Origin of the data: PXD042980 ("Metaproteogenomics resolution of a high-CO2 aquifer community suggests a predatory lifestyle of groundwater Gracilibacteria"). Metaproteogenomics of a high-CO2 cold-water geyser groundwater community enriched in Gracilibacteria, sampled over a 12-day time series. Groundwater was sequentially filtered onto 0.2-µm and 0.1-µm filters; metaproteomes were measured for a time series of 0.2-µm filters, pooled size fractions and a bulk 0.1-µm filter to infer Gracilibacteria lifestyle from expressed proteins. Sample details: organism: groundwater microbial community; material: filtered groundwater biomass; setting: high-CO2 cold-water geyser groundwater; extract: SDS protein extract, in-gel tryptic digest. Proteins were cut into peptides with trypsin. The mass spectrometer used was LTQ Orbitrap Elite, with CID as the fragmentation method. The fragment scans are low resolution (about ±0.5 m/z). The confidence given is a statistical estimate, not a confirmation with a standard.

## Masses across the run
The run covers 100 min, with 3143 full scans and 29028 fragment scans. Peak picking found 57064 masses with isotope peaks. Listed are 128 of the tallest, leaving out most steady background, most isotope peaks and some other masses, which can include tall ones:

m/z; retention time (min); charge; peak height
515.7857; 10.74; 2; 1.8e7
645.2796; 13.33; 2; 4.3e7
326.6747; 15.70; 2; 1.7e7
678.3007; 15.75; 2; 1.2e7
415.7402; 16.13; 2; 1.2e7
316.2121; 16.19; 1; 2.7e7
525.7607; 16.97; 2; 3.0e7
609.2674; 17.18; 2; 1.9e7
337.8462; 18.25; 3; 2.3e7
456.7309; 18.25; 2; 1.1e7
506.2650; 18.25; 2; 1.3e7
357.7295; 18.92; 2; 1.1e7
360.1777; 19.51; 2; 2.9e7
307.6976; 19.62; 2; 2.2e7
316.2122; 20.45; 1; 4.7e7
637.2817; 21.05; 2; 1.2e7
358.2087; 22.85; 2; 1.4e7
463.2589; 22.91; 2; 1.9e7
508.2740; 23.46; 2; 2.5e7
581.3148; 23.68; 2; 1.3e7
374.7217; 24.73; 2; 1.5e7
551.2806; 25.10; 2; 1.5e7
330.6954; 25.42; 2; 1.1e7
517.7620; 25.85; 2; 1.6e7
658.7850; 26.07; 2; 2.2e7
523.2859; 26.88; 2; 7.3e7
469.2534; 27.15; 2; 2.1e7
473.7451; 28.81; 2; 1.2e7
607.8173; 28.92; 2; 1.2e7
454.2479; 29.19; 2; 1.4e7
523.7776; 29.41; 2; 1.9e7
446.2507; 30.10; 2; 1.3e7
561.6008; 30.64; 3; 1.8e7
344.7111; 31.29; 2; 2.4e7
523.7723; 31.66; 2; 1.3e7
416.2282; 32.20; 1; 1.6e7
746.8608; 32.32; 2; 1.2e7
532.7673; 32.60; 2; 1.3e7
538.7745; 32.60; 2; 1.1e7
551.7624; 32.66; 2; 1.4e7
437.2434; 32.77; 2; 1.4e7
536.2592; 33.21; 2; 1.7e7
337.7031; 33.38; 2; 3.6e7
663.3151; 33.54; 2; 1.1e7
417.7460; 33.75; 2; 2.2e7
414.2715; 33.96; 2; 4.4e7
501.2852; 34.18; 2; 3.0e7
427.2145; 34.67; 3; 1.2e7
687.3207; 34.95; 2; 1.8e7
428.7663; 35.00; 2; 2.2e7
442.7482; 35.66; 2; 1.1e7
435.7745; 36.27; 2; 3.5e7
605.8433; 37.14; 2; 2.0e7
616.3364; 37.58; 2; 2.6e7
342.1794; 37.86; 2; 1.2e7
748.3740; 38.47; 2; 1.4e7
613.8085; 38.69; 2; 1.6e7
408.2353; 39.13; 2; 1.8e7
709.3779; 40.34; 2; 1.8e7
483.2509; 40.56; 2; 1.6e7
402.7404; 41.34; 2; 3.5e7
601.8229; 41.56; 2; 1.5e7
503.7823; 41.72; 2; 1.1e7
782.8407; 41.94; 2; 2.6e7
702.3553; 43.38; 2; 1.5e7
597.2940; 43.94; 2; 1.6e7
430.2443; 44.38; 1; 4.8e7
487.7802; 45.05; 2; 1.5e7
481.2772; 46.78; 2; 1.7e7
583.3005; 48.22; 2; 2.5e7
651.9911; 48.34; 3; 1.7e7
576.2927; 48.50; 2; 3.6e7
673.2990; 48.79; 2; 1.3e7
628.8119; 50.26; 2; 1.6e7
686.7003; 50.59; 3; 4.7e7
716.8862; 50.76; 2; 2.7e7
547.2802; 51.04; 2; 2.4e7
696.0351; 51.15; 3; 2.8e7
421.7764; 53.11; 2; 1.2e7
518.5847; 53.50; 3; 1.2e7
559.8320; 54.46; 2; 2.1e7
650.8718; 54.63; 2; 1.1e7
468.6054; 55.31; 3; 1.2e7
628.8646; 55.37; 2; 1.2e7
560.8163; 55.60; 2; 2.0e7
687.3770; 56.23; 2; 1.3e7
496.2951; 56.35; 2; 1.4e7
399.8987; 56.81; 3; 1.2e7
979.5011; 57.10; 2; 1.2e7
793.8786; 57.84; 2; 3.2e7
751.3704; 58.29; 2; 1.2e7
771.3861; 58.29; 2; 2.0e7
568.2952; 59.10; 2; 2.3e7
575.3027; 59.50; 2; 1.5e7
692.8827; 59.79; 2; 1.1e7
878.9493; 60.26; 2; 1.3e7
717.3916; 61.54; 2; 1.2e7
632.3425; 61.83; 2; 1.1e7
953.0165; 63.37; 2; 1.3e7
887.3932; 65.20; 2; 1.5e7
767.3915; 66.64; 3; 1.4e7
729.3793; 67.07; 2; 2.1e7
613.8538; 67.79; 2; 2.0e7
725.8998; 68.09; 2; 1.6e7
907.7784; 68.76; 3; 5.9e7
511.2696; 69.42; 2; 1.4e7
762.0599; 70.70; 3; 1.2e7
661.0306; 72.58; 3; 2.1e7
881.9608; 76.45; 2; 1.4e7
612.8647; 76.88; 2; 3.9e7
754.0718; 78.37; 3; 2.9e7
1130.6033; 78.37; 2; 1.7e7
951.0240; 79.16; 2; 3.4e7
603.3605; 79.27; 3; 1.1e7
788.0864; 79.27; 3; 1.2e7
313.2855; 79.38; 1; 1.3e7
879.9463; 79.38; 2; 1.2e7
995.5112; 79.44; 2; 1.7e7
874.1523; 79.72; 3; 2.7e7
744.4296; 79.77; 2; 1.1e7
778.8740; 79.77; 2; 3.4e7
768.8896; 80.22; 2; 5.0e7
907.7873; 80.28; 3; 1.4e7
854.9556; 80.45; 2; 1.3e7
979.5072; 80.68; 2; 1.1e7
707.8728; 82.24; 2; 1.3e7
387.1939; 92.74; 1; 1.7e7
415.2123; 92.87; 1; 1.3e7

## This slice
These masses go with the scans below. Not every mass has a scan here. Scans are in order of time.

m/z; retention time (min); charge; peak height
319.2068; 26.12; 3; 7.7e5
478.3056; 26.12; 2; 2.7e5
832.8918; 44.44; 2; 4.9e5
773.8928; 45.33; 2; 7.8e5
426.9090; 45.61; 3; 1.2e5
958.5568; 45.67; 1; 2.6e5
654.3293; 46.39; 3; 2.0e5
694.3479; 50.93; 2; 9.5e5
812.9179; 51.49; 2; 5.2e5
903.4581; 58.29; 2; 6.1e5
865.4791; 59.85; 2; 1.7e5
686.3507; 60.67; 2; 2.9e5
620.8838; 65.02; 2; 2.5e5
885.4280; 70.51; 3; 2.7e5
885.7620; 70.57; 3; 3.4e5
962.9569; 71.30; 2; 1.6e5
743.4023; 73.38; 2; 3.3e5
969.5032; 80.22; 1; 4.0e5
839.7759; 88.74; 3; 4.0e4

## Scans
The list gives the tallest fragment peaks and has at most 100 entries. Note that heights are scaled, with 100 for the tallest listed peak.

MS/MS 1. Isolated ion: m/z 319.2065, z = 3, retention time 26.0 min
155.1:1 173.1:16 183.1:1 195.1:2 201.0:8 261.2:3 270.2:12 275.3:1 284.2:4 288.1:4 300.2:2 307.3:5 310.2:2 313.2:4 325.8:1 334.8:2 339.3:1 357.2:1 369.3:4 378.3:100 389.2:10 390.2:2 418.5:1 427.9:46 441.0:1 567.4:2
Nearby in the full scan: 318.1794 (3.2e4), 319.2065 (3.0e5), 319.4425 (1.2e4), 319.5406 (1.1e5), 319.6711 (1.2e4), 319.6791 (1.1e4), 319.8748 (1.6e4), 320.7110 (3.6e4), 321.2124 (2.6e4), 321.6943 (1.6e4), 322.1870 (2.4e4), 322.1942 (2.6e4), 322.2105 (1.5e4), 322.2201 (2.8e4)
Matched peaks: y2 (288.1), y3 (389.2), y6^2 (378.3), y7^2 (427.9), b2 (201.0), b5 (567.4), b5^2 (284.2), b6^2 (334.8), y2-18 (270.2), y6-18^2 (369.3), a2 (173.1), parent-18^3 (313.2), y3 isotope (390.2)
Potential peptides:
  TVRPITIR [secure, 99%]

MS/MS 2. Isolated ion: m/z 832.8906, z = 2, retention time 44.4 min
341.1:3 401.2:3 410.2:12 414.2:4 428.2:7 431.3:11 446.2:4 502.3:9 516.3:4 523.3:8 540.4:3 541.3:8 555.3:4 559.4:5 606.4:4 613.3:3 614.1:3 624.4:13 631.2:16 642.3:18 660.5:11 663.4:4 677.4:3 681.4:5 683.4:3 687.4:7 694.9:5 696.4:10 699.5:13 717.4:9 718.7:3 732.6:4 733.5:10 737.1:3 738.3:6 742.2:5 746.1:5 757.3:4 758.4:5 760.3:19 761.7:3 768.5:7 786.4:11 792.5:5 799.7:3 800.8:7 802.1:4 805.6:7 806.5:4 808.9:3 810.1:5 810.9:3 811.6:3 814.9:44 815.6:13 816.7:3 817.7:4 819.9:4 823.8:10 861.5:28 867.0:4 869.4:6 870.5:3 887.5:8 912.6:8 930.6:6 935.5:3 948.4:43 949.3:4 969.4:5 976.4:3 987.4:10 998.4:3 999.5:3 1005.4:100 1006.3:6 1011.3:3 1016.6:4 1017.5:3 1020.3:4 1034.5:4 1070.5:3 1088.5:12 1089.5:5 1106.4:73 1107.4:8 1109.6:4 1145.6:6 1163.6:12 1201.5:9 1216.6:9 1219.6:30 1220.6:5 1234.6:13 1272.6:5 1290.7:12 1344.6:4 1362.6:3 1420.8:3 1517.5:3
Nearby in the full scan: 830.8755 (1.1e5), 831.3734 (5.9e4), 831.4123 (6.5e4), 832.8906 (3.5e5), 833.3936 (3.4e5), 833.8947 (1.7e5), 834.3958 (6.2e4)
Matched peaks: y3 (431.3), y4 (502.3), y5 (631.2), y6 (760.3), y7 (861.5), y8 (948.4), y9 (1005.4), y10 (1106.4), y11 (1219.6), y12 (1290.7), y13^2 (696.4), b5 (446.2), b6 (559.4), b7 (660.5), b8 (717.4), b11 (1034.5), b12 (1163.6), b13 (1234.6), b14 (1362.6), y3-17 (414.2), y5-18 (613.3), y9-18 (987.4), y10-18 (1088.5), y12-18 (1272.6), b5-18 (428.2), b6-18 (541.3), b7-18 (642.3), b8-18 (699.5), b9-18 (786.4), b10-18 (887.5), b11-18 (1016.6), b12-18 (1145.6), b13-18 (1216.6), b14-18 (1344.6), parent-18^2 (823.8), y8 isotope (949.3), y9 isotope (1006.3), b11-18 isotope (1017.5), y10 isotope (1107.4), y11 isotope (1220.6)
Potential peptides:
  SSVTALTGSTEEAQFH [secure, 99%]

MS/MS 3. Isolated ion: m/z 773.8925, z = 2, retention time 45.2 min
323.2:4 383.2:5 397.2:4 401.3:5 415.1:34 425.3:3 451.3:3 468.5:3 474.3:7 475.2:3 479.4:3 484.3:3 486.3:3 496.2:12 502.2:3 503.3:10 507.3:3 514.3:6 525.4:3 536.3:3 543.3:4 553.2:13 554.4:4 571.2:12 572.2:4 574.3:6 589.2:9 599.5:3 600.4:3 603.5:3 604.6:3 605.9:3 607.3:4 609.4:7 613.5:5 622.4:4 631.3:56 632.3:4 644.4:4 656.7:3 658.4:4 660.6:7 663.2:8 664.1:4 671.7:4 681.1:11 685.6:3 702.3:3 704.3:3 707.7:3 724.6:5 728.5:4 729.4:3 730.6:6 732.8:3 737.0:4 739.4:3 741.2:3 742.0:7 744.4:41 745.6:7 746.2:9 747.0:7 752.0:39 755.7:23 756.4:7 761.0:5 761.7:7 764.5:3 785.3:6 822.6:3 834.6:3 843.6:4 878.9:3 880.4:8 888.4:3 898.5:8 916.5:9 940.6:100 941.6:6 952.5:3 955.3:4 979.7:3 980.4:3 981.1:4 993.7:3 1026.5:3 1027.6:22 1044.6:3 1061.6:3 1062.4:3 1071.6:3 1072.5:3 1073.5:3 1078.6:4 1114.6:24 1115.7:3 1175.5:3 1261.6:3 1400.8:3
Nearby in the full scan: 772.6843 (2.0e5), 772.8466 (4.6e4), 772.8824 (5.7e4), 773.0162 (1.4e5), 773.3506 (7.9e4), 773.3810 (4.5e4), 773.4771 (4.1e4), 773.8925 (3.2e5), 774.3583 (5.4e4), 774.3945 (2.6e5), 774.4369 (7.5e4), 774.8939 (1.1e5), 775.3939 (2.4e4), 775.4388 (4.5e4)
Matched peaks: y4 (503.3), y5 (574.3), y6 (631.3), y7 (744.4), y8 (843.6), y9 (940.6), y10 (1027.6), y11 (1114.6), y12 (1261.6), y13^2 (681.1), b6 (607.3), b7 (704.3), b9 (916.5), b11 (1044.6), y4-17 (486.3), b4-18 (415.1), b5-18 (502.2), b6-18 (589.2), b8-18 (785.3), b9-18 (898.5), b11-18 (1026.5), y6 isotope (632.3), y7 isotope (745.6), y9 isotope (941.6), y11 isotope (1115.7)
Potential peptides:
  EGVM[Oxidation]SSPVLGADLQK [secure, 99%]

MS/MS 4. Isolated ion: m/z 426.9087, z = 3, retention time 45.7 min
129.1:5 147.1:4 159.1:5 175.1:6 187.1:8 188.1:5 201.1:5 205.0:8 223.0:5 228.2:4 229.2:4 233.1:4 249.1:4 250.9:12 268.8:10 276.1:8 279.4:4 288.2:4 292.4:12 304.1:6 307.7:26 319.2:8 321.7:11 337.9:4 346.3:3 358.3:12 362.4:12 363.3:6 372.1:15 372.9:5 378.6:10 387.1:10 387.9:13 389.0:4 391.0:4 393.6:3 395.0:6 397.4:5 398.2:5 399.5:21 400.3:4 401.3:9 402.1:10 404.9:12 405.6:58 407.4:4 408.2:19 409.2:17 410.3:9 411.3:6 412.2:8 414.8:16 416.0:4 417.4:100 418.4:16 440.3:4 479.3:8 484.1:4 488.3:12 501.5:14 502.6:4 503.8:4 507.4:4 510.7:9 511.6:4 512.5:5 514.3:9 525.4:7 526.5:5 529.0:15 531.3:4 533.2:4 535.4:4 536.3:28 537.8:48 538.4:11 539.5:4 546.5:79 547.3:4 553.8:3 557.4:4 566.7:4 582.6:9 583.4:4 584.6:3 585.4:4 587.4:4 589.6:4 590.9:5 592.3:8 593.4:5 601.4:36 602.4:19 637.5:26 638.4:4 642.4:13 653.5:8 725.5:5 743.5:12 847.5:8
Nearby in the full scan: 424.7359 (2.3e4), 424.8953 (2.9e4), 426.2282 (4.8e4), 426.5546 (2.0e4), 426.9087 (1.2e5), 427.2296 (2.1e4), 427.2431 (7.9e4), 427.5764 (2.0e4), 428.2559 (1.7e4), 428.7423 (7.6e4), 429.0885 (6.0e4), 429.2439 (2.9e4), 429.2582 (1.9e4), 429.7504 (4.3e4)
Matched peaks: y1 (147.1), y4 (536.3), y4^2 (268.8), y5 (637.5), y5^2 (319.2), y7 (847.5), y8^2 (488.3), y9^2 (537.8), b2 (205.0), b3 (304.1), b6 (642.4), b6^2 (321.7), b7 (743.5), b7^2 (372.1), y9-18^2 (529.0), b2-18 (187.1), y5 isotope (638.4)
Potential peptides:
  GM[Oxidation]VKPITLFEK [secure, 99%]

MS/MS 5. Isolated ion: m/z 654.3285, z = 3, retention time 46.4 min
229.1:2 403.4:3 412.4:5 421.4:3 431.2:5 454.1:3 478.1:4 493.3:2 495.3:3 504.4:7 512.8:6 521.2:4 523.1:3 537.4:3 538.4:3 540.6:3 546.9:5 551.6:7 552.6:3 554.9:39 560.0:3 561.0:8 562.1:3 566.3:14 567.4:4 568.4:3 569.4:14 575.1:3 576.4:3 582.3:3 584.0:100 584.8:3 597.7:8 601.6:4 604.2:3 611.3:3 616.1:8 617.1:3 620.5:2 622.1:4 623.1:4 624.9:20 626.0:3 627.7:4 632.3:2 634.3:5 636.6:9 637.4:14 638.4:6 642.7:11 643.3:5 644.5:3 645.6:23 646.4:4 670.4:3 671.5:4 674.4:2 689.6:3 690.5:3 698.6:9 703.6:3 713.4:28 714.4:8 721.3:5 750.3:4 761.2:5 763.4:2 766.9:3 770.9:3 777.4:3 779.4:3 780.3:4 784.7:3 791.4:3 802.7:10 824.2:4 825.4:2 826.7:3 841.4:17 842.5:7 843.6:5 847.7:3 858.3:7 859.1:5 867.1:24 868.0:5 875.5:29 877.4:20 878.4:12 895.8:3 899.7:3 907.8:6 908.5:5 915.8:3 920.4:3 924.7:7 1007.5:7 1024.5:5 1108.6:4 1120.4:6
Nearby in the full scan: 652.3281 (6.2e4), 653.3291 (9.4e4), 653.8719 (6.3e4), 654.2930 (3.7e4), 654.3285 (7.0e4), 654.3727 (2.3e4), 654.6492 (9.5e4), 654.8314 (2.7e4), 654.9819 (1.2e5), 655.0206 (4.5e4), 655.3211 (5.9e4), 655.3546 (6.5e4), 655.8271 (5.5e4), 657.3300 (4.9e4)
Matched peaks: y4 (566.3), y5 (713.4), y6 (841.4), y12^2 (802.7), y13^2 (867.1), b2 (229.1), b4 (521.2), b6 (777.4), b8 (1007.5), b9^2 (561.0), b10^2 (624.9), b11^2 (698.6), y9-18^2 (584.0), b10-18^2 (616.1), y4 isotope (567.4), y5 isotope (714.4), y6 isotope (842.5)
Potential peptides:
  LDEYKQETLQFYQQK [secure, 99%]

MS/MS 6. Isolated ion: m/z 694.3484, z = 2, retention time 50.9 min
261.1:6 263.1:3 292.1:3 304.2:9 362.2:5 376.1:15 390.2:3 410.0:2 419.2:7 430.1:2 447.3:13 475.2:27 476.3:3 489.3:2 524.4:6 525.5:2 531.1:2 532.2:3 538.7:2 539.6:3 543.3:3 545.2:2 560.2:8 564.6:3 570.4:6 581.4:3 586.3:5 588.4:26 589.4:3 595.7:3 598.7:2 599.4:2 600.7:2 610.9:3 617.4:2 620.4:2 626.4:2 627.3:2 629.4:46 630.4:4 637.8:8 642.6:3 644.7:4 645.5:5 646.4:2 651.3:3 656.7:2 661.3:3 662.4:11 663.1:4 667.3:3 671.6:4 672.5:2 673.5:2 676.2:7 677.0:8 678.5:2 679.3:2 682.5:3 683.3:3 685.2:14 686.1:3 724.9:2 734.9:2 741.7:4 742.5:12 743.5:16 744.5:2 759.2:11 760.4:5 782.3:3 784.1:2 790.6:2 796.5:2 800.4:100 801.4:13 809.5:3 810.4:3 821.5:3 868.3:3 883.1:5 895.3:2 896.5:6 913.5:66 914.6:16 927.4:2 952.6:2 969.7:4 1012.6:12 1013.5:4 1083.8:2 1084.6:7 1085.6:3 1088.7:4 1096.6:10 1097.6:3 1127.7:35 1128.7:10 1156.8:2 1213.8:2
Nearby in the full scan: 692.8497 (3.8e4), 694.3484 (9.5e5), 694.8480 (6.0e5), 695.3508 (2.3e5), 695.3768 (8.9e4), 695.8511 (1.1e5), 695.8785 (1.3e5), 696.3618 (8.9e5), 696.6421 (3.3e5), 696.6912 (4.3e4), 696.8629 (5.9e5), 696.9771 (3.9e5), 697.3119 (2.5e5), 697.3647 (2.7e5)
Matched peaks: y2 (304.2), y3 (419.2), y5 (629.4), y6 (743.5), y7 (800.4), y8 (913.5), y9 (1012.6), y10 (1127.7), b3 (376.1), b4 (475.2), b5 (588.4), b10 (1084.6), y8-17 (896.5), b5-18 (570.4), b7-17 (742.5), b9-17 (952.6), a4 (447.3), parent-18^2 (685.2), b4 isotope (476.3), b5 isotope (589.4), y5 isotope (630.4), y6 isotope (744.5), y7 isotope (801.4), y8 isotope (914.6), y9 isotope (1013.5), b10 isotope (1085.6), y10 isotope (1128.7)
Potential peptides:
  IM[Oxidation]DVLGNPIDER [secure, 99%]

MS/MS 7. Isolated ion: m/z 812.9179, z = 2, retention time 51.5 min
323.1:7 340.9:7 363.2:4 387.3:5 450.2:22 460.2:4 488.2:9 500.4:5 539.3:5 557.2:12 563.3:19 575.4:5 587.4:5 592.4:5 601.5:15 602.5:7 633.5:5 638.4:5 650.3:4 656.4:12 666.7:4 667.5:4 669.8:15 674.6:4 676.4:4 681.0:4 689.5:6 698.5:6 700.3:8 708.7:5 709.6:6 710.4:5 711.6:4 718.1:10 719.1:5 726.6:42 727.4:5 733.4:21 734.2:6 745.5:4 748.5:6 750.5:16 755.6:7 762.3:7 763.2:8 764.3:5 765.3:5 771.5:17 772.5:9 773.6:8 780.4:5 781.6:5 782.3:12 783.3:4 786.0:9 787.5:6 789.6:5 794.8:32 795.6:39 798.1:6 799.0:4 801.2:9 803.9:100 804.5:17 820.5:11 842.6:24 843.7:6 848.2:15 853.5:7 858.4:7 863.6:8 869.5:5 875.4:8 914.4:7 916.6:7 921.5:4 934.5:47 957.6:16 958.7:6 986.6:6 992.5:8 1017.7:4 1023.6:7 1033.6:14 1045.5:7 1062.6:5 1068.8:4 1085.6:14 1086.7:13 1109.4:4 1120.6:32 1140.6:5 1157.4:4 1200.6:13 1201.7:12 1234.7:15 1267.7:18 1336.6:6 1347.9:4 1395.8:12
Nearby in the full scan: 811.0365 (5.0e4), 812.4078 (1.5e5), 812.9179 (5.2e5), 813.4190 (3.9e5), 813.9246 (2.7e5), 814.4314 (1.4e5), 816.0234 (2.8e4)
Matched peaks: none made
Potential peptides: not identified

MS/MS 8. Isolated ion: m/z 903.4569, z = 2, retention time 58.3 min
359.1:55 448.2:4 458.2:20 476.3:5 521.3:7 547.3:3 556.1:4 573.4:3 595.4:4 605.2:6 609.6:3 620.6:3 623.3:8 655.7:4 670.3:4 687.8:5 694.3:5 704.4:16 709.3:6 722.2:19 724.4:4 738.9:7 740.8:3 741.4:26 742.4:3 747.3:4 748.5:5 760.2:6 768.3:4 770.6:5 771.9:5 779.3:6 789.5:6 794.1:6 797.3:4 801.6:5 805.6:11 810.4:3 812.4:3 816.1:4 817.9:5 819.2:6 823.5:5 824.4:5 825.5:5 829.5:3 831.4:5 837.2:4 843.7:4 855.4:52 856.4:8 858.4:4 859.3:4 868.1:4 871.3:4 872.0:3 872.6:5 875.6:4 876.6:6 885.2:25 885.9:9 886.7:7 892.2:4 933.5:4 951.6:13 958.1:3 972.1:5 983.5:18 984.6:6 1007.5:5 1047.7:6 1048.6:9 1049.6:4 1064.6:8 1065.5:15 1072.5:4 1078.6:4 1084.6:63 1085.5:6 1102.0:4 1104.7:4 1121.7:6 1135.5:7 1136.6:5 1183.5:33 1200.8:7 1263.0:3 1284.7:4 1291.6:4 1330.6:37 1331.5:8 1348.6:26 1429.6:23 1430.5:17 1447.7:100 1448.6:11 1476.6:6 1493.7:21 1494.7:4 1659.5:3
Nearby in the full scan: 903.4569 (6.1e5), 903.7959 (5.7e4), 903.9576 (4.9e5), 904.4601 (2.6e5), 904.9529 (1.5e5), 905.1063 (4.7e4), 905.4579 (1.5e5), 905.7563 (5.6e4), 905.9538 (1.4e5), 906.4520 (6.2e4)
Matched peaks: y3 (359.1), y5 (573.4), y7 (741.4), y8 (855.4), y9 (983.5), y10 (1084.6), y11 (1183.5), y12 (1330.6), y13 (1493.7), y13^2 (747.3), b5 (476.3), b6 (623.3), b7 (722.2), b8 (823.5), b9 (951.6), b10 (1065.5), b13 (1348.6), b14 (1447.7), b6-18 (605.2), b7-18 (704.4), b9-18 (933.5), b10-17 (1048.6), b14-18 (1429.6), a5 (448.2), a6 (595.4), a7 (694.3), y4 or b5-18 (458.2), y7 isotope (742.4), y8 isotope (856.4), y9 isotope (984.6), b10-17 isotope (1049.6), y10 isotope (1085.5), y12 isotope (1331.5), b14-18 isotope (1430.5), b14 isotope (1448.6), y13 isotope (1494.7)
Potential peptides:
  GVGVYFVTQNPADVPDK [secure, 99%]

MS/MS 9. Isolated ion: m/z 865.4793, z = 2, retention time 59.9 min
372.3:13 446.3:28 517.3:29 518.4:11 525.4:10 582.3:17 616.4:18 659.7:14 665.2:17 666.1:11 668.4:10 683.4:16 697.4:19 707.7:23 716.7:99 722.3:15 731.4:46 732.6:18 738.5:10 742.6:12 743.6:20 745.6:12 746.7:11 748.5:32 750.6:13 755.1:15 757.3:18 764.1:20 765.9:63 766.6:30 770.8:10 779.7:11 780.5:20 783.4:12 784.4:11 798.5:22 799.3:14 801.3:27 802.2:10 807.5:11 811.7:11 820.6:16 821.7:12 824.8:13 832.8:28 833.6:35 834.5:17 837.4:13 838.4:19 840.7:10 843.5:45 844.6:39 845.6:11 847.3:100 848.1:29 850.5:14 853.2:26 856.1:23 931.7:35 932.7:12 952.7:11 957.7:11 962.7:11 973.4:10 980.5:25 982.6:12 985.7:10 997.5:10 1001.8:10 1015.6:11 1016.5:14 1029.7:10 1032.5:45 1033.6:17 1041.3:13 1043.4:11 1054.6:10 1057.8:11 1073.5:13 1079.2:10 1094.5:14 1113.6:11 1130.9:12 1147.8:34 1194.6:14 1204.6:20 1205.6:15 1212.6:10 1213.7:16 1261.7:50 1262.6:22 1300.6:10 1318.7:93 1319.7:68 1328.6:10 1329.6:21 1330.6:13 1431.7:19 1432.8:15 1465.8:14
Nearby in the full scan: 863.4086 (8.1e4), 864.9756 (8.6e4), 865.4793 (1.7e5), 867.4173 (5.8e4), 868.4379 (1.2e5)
Matched peaks: y4 (446.3), y5 (517.3), y6 (616.4), y7 (731.4), y9 (931.7), y10 (1032.5), y11 (1147.8), y12 (1204.6), y13 (1261.7), y14 (1318.7), y15 (1431.7), y15^2 (716.7), y16^2 (765.9), b6 (525.4), b7 (582.3), b8 (697.4), b9 (798.5), b12 (1113.6), b13 (1212.6), y10-17 (1015.6), y14-18 (1300.6), b16-18 (1465.8), parent-18^2 (856.1), y5 isotope (518.4), b9 isotope (799.3), y9 isotope (932.7), y10 isotope (1033.6), y12 isotope (1205.6), y13 isotope (1262.6), y14 isotope (1319.7), y15 isotope (1432.8)
Potential peptides:
  VVVIGGGDTSIDVATVAR isolated at M+1 [secure, 99%]

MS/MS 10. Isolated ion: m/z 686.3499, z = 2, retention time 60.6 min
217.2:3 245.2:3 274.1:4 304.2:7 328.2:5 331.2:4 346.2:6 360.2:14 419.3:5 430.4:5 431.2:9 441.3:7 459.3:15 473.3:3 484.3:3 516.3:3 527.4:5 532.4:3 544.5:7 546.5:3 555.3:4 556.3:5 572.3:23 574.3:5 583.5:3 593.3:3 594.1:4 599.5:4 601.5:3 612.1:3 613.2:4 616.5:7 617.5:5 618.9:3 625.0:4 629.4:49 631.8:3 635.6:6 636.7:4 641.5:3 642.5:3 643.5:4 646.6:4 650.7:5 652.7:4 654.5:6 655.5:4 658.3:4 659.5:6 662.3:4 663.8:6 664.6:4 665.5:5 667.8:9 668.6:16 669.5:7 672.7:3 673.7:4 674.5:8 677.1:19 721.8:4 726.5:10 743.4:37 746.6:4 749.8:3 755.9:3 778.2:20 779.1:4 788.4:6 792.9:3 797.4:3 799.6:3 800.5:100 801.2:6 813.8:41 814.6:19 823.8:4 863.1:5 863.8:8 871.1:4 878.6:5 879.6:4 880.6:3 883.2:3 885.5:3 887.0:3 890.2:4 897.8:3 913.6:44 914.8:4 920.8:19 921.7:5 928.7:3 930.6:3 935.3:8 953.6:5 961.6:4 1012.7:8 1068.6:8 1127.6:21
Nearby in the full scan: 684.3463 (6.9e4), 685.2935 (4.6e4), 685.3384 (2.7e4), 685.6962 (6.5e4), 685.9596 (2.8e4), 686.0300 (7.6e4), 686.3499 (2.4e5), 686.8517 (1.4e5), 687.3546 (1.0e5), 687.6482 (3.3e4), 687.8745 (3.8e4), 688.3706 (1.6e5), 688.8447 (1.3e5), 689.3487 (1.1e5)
Compared with scan 6, the neutral mass is about 16.00 Da lighter. Shared peaks include that scan's y2, y3, y6, y7, y8, y9 and y10. Moved by the same mass: scan 6's b3 to 360.2, b4 to 459.3, b5 to 572.3, b10 to 1068.6.
Matched peaks: y2 (304.2), y3 (419.3), y4 (532.4), y6 (743.4), y7 (800.5), y8 (913.6), y9 (1012.7), y10 (1127.6), b2 (245.2), b3 (360.2), b4 (459.3), b5 (572.3), b9 (953.6), b10 (1068.6), b4-18 (441.3), a2 (217.2), a4 (431.2), a5 (544.5), y5 or b6 (629.4), b7-17 or y6-17 (726.5), parent-18^2 (677.1)
Potential peptides:
  IMDVLGNPIDER [secure, 99%]

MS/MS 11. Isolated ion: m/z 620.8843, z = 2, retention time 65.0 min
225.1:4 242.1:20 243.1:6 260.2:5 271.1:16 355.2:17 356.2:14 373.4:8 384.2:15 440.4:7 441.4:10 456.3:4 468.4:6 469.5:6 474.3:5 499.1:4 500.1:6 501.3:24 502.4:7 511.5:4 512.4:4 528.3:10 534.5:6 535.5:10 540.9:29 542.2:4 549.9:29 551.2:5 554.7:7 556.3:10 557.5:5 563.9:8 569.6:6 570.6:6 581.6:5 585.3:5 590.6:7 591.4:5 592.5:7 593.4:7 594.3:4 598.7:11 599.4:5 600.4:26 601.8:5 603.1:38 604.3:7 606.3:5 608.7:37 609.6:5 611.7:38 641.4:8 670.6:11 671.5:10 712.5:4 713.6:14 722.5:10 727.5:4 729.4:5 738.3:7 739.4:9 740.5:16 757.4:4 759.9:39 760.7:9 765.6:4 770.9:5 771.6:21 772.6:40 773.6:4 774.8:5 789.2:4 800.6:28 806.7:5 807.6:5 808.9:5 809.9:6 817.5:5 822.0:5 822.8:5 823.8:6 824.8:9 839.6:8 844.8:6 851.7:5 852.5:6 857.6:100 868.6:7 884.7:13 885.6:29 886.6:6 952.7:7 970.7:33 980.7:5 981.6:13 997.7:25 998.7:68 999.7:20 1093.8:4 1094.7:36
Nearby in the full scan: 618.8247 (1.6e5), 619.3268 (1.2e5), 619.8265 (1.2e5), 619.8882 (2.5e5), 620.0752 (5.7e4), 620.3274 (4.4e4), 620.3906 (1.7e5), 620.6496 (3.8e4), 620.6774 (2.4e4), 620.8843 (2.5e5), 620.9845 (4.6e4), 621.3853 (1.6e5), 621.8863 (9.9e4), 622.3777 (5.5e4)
Matched peaks: y2 (260.2), y3 (373.4), y4 (501.3), y5 (600.4), y6 (713.6), y7 (800.6), y8 (857.6), y9 (970.7), y10^2 (549.9), b3 (271.1), b4 (384.2), b5 (441.4), b6 (528.3), b7 (641.4), b8 (740.5), b9 (868.6), b10 (981.6), b11 (1094.7), y9-18 (952.7), y10-18^2 (540.9), b8-18 (722.5), a8 (712.5), parent-18^2 (611.7), y4 isotope (502.4)
Potential peptides:
  AAQIGSIVQLIK [secure, 99%]

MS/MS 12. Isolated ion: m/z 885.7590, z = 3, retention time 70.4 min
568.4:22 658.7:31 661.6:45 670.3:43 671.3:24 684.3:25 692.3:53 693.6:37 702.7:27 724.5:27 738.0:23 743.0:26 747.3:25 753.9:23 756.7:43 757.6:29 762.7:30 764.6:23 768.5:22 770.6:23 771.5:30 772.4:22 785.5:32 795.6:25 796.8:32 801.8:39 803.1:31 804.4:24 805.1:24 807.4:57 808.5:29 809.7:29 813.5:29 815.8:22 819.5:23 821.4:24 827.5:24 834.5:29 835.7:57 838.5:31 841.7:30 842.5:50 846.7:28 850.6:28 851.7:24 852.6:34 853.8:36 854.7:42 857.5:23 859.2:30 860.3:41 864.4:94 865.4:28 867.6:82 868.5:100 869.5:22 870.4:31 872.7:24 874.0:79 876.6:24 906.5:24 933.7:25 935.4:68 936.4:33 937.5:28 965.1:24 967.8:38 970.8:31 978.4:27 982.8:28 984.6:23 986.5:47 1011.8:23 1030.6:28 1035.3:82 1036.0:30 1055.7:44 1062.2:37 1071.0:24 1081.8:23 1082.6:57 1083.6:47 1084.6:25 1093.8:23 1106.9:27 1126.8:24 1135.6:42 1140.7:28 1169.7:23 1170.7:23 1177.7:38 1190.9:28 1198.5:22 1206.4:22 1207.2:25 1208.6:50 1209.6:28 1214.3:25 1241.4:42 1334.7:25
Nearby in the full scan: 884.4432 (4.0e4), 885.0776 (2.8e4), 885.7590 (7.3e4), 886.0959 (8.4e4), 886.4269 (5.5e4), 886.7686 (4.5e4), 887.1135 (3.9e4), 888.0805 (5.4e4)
Matched peaks: y6 (692.3), y7 (807.4), y8 (935.4), y11 (1208.6), y13^2 (743.0), y18^2 (986.5), y21^2 (1135.6), b9 (771.5), b10 (842.5), b14 (1334.7), b15^2 (724.5), b17^2 (796.8), b20^2 (982.8), b25^2 (1241.4), y7 isotope (808.5), y8 isotope (936.4), y11 isotope (1209.6)
Potential peptides:
  SGAVAQGLSAIN[Deamidated]TYIGSEQDPADYAR [favoured, 80%]
  SGAVAQGLSAINTYIGSEQDPADYAR isolated at M+1 [outside chance, 10%]
Either deamidation, or the instrument picked a heavier isotope.

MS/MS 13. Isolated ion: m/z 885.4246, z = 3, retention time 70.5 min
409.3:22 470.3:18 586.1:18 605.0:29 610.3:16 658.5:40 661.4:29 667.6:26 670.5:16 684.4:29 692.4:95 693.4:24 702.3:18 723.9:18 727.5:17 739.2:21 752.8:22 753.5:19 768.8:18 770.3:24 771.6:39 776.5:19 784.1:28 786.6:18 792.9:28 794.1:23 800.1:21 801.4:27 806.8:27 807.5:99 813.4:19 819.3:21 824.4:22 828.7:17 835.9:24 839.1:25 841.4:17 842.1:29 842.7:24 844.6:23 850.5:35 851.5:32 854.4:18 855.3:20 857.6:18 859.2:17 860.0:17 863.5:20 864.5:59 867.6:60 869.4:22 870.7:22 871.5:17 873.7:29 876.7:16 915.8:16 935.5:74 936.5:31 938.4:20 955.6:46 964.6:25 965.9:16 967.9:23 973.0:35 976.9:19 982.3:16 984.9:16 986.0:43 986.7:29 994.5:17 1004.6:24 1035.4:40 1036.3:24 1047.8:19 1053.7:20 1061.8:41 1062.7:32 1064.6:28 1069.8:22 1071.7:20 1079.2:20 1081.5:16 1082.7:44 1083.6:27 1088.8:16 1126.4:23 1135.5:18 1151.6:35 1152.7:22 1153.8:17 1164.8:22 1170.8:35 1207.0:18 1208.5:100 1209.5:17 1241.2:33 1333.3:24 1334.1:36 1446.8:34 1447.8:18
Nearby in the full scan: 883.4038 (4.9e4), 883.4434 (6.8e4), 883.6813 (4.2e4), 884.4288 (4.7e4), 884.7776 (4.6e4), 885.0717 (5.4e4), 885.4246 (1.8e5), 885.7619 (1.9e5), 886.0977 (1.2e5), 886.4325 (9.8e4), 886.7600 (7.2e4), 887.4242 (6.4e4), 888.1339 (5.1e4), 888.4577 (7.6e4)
Matched peaks: y3 (409.3), y6 (692.4), y7 (807.5), y8 (935.5), y9 (1064.6), y10 (1151.6), y11 (1208.5), y11^2 (605.0), y12^2 (661.4), y15^2 (850.5), y18^2 (986.0), b8 (684.4), b9 (771.6), b11 (955.6), b13^2 (586.1), b14^2 (667.6), b15 (1446.8), b15^2 (723.9), b16^2 (752.8), b20^2 (982.3), b9-18 (753.5), b14-18^2 (658.5), b13 or y22^2 (1170.8), y6 isotope (693.4), y8 isotope (936.5), y10 isotope (1152.7), y11 isotope (1209.5), b15 isotope (1447.8)
Potential peptides:
  SGAVAQGLSAINTYIGSEQDPADYAR [secure, 99%]

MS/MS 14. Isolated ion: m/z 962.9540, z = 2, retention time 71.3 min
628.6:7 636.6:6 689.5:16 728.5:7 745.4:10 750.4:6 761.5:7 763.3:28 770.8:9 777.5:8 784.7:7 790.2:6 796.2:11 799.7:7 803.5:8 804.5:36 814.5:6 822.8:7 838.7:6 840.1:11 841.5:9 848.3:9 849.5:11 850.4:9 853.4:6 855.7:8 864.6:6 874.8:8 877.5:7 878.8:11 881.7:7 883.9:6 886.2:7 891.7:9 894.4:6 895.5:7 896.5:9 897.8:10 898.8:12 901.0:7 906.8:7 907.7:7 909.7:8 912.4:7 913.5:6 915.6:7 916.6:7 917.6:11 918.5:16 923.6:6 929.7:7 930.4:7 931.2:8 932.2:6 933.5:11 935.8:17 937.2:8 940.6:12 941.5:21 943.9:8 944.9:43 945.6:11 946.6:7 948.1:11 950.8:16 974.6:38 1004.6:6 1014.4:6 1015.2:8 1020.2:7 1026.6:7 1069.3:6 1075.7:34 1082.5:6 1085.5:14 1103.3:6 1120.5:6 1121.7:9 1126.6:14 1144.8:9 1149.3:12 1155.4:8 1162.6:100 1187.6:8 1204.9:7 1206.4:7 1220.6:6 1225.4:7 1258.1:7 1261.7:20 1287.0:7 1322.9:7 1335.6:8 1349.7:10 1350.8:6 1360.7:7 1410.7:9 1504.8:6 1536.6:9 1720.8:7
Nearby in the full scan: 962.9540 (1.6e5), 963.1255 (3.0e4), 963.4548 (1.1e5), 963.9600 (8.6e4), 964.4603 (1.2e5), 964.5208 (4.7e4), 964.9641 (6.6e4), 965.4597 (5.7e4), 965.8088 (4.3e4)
Matched peaks: y5 (689.5), y6 (804.5), y7 (917.6), y8 (974.6), y9 (1075.7), y10 (1162.6), y11 (1261.7), y13 (1504.8), b7 (763.3), b11 (1121.7), b14 (1536.6), b7-18 (745.4), b9-18 (933.5)
Potential peptides:
  GDFTDQVSTGIDNWTLR [secure, 99%]

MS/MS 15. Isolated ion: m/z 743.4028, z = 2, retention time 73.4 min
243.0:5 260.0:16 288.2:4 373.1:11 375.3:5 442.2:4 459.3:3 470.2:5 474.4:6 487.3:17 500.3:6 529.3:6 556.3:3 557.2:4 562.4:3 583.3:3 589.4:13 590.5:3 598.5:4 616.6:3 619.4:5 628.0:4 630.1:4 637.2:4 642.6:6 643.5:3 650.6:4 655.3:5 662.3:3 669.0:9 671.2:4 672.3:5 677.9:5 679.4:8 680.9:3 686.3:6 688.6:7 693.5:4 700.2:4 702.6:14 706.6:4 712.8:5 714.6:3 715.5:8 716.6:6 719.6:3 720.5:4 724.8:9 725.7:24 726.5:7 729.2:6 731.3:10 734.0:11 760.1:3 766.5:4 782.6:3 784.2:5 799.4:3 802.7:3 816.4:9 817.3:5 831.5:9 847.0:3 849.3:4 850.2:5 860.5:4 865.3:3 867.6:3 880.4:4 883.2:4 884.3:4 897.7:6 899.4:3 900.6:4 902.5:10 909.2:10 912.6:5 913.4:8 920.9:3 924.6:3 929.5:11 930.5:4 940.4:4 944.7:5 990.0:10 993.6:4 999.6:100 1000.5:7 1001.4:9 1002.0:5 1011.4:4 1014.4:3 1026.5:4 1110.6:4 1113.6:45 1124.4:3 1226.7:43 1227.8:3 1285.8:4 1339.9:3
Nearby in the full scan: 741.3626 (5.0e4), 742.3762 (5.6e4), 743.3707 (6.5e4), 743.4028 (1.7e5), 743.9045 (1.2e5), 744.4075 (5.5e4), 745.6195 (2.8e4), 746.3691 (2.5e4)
Matched peaks: y5 (589.4), y6 (702.6), y7 (831.5), y8 (902.5), y9 (999.6), y10 (1113.6), y11 (1226.7), b2 (260.0), b4 (487.3), b6 (655.3), y12-18^2 (669.0), b4-17 (470.2), b8-17 (880.4), a4 (459.3), a5 (556.3), b3 or y3 (373.1), y5 isotope (590.5), y9 isotope (1000.5), y11 isotope (1227.8)
Potential peptides:
  MQLNPAEISELIK [secure, 99%]

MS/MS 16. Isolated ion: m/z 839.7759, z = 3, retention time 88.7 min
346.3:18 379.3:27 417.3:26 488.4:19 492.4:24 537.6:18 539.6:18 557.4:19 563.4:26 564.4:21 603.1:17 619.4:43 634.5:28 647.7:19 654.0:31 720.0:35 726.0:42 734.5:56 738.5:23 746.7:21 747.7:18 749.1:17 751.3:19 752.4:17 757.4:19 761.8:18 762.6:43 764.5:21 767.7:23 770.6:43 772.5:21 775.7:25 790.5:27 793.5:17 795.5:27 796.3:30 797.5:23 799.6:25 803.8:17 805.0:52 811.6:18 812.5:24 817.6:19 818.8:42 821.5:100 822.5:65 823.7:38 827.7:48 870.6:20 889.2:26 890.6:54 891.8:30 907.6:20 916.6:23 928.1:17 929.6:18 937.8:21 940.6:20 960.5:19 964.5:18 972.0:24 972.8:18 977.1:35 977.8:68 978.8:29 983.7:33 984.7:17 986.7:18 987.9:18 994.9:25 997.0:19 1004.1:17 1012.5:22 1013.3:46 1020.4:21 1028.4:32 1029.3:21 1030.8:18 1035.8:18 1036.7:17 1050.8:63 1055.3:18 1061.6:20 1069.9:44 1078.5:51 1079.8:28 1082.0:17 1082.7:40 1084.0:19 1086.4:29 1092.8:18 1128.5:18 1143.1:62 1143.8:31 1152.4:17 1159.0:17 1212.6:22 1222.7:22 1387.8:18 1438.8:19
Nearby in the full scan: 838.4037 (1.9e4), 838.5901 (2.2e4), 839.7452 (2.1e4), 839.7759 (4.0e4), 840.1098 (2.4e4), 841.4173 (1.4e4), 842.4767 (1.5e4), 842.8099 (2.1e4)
Matched peaks: y3 (346.3), y4 (417.3), y5 (488.4), y6 (619.4), y7 (734.5), y9 (890.6), y11 (1078.5), y15^2 (767.7), b8 (799.6), b9 (870.6), b10 (983.7), b11 (1082.7), b14^2 (720.0), b15^2 (770.6), b21^2 (1050.8), b22^2 (1086.4), y10-17 (960.5), b19-18^2 (940.6), y9 isotope (891.8), b10 isotope (984.7)
Potential peptides:
  VLGMGDILALVEQVTSGVDMAAAQK isolated at M+1 [probable, 90%]

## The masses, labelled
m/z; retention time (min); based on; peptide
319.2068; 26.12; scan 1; TVRPITIR
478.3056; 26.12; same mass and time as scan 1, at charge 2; TVRPITIR
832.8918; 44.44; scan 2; SSVTALTGSTEEAQFH
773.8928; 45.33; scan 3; EGVM[Oxidation]SSPVLGADLQK
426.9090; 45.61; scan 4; GM[Oxidation]VKPITLFEK
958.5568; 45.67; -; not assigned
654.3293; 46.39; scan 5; LDEYKQETLQFYQQK
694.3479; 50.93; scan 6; IM[Oxidation]DVLGNPIDER
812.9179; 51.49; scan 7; not assigned
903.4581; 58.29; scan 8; GVGVYFVTQNPADVPDK
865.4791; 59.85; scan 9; VVVIGGGDTSIDVATVAR isolated at M+1
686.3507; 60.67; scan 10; IMDVLGNPIDER
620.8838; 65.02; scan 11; AAQIGSIVQLIK
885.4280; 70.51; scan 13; SGAVAQGLSAINTYIGSEQDPADYAR
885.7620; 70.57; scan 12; SGAVAQGLSAIN[Deamidated]TYIGSEQDPADYAR (uncertain)
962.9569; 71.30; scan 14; GDFTDQVSTGIDNWTLR
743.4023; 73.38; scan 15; MQLNPAEISELIK
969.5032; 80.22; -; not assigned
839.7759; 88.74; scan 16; VLGMGDILALVEQVTSGVDMAAAQK isolated at M+1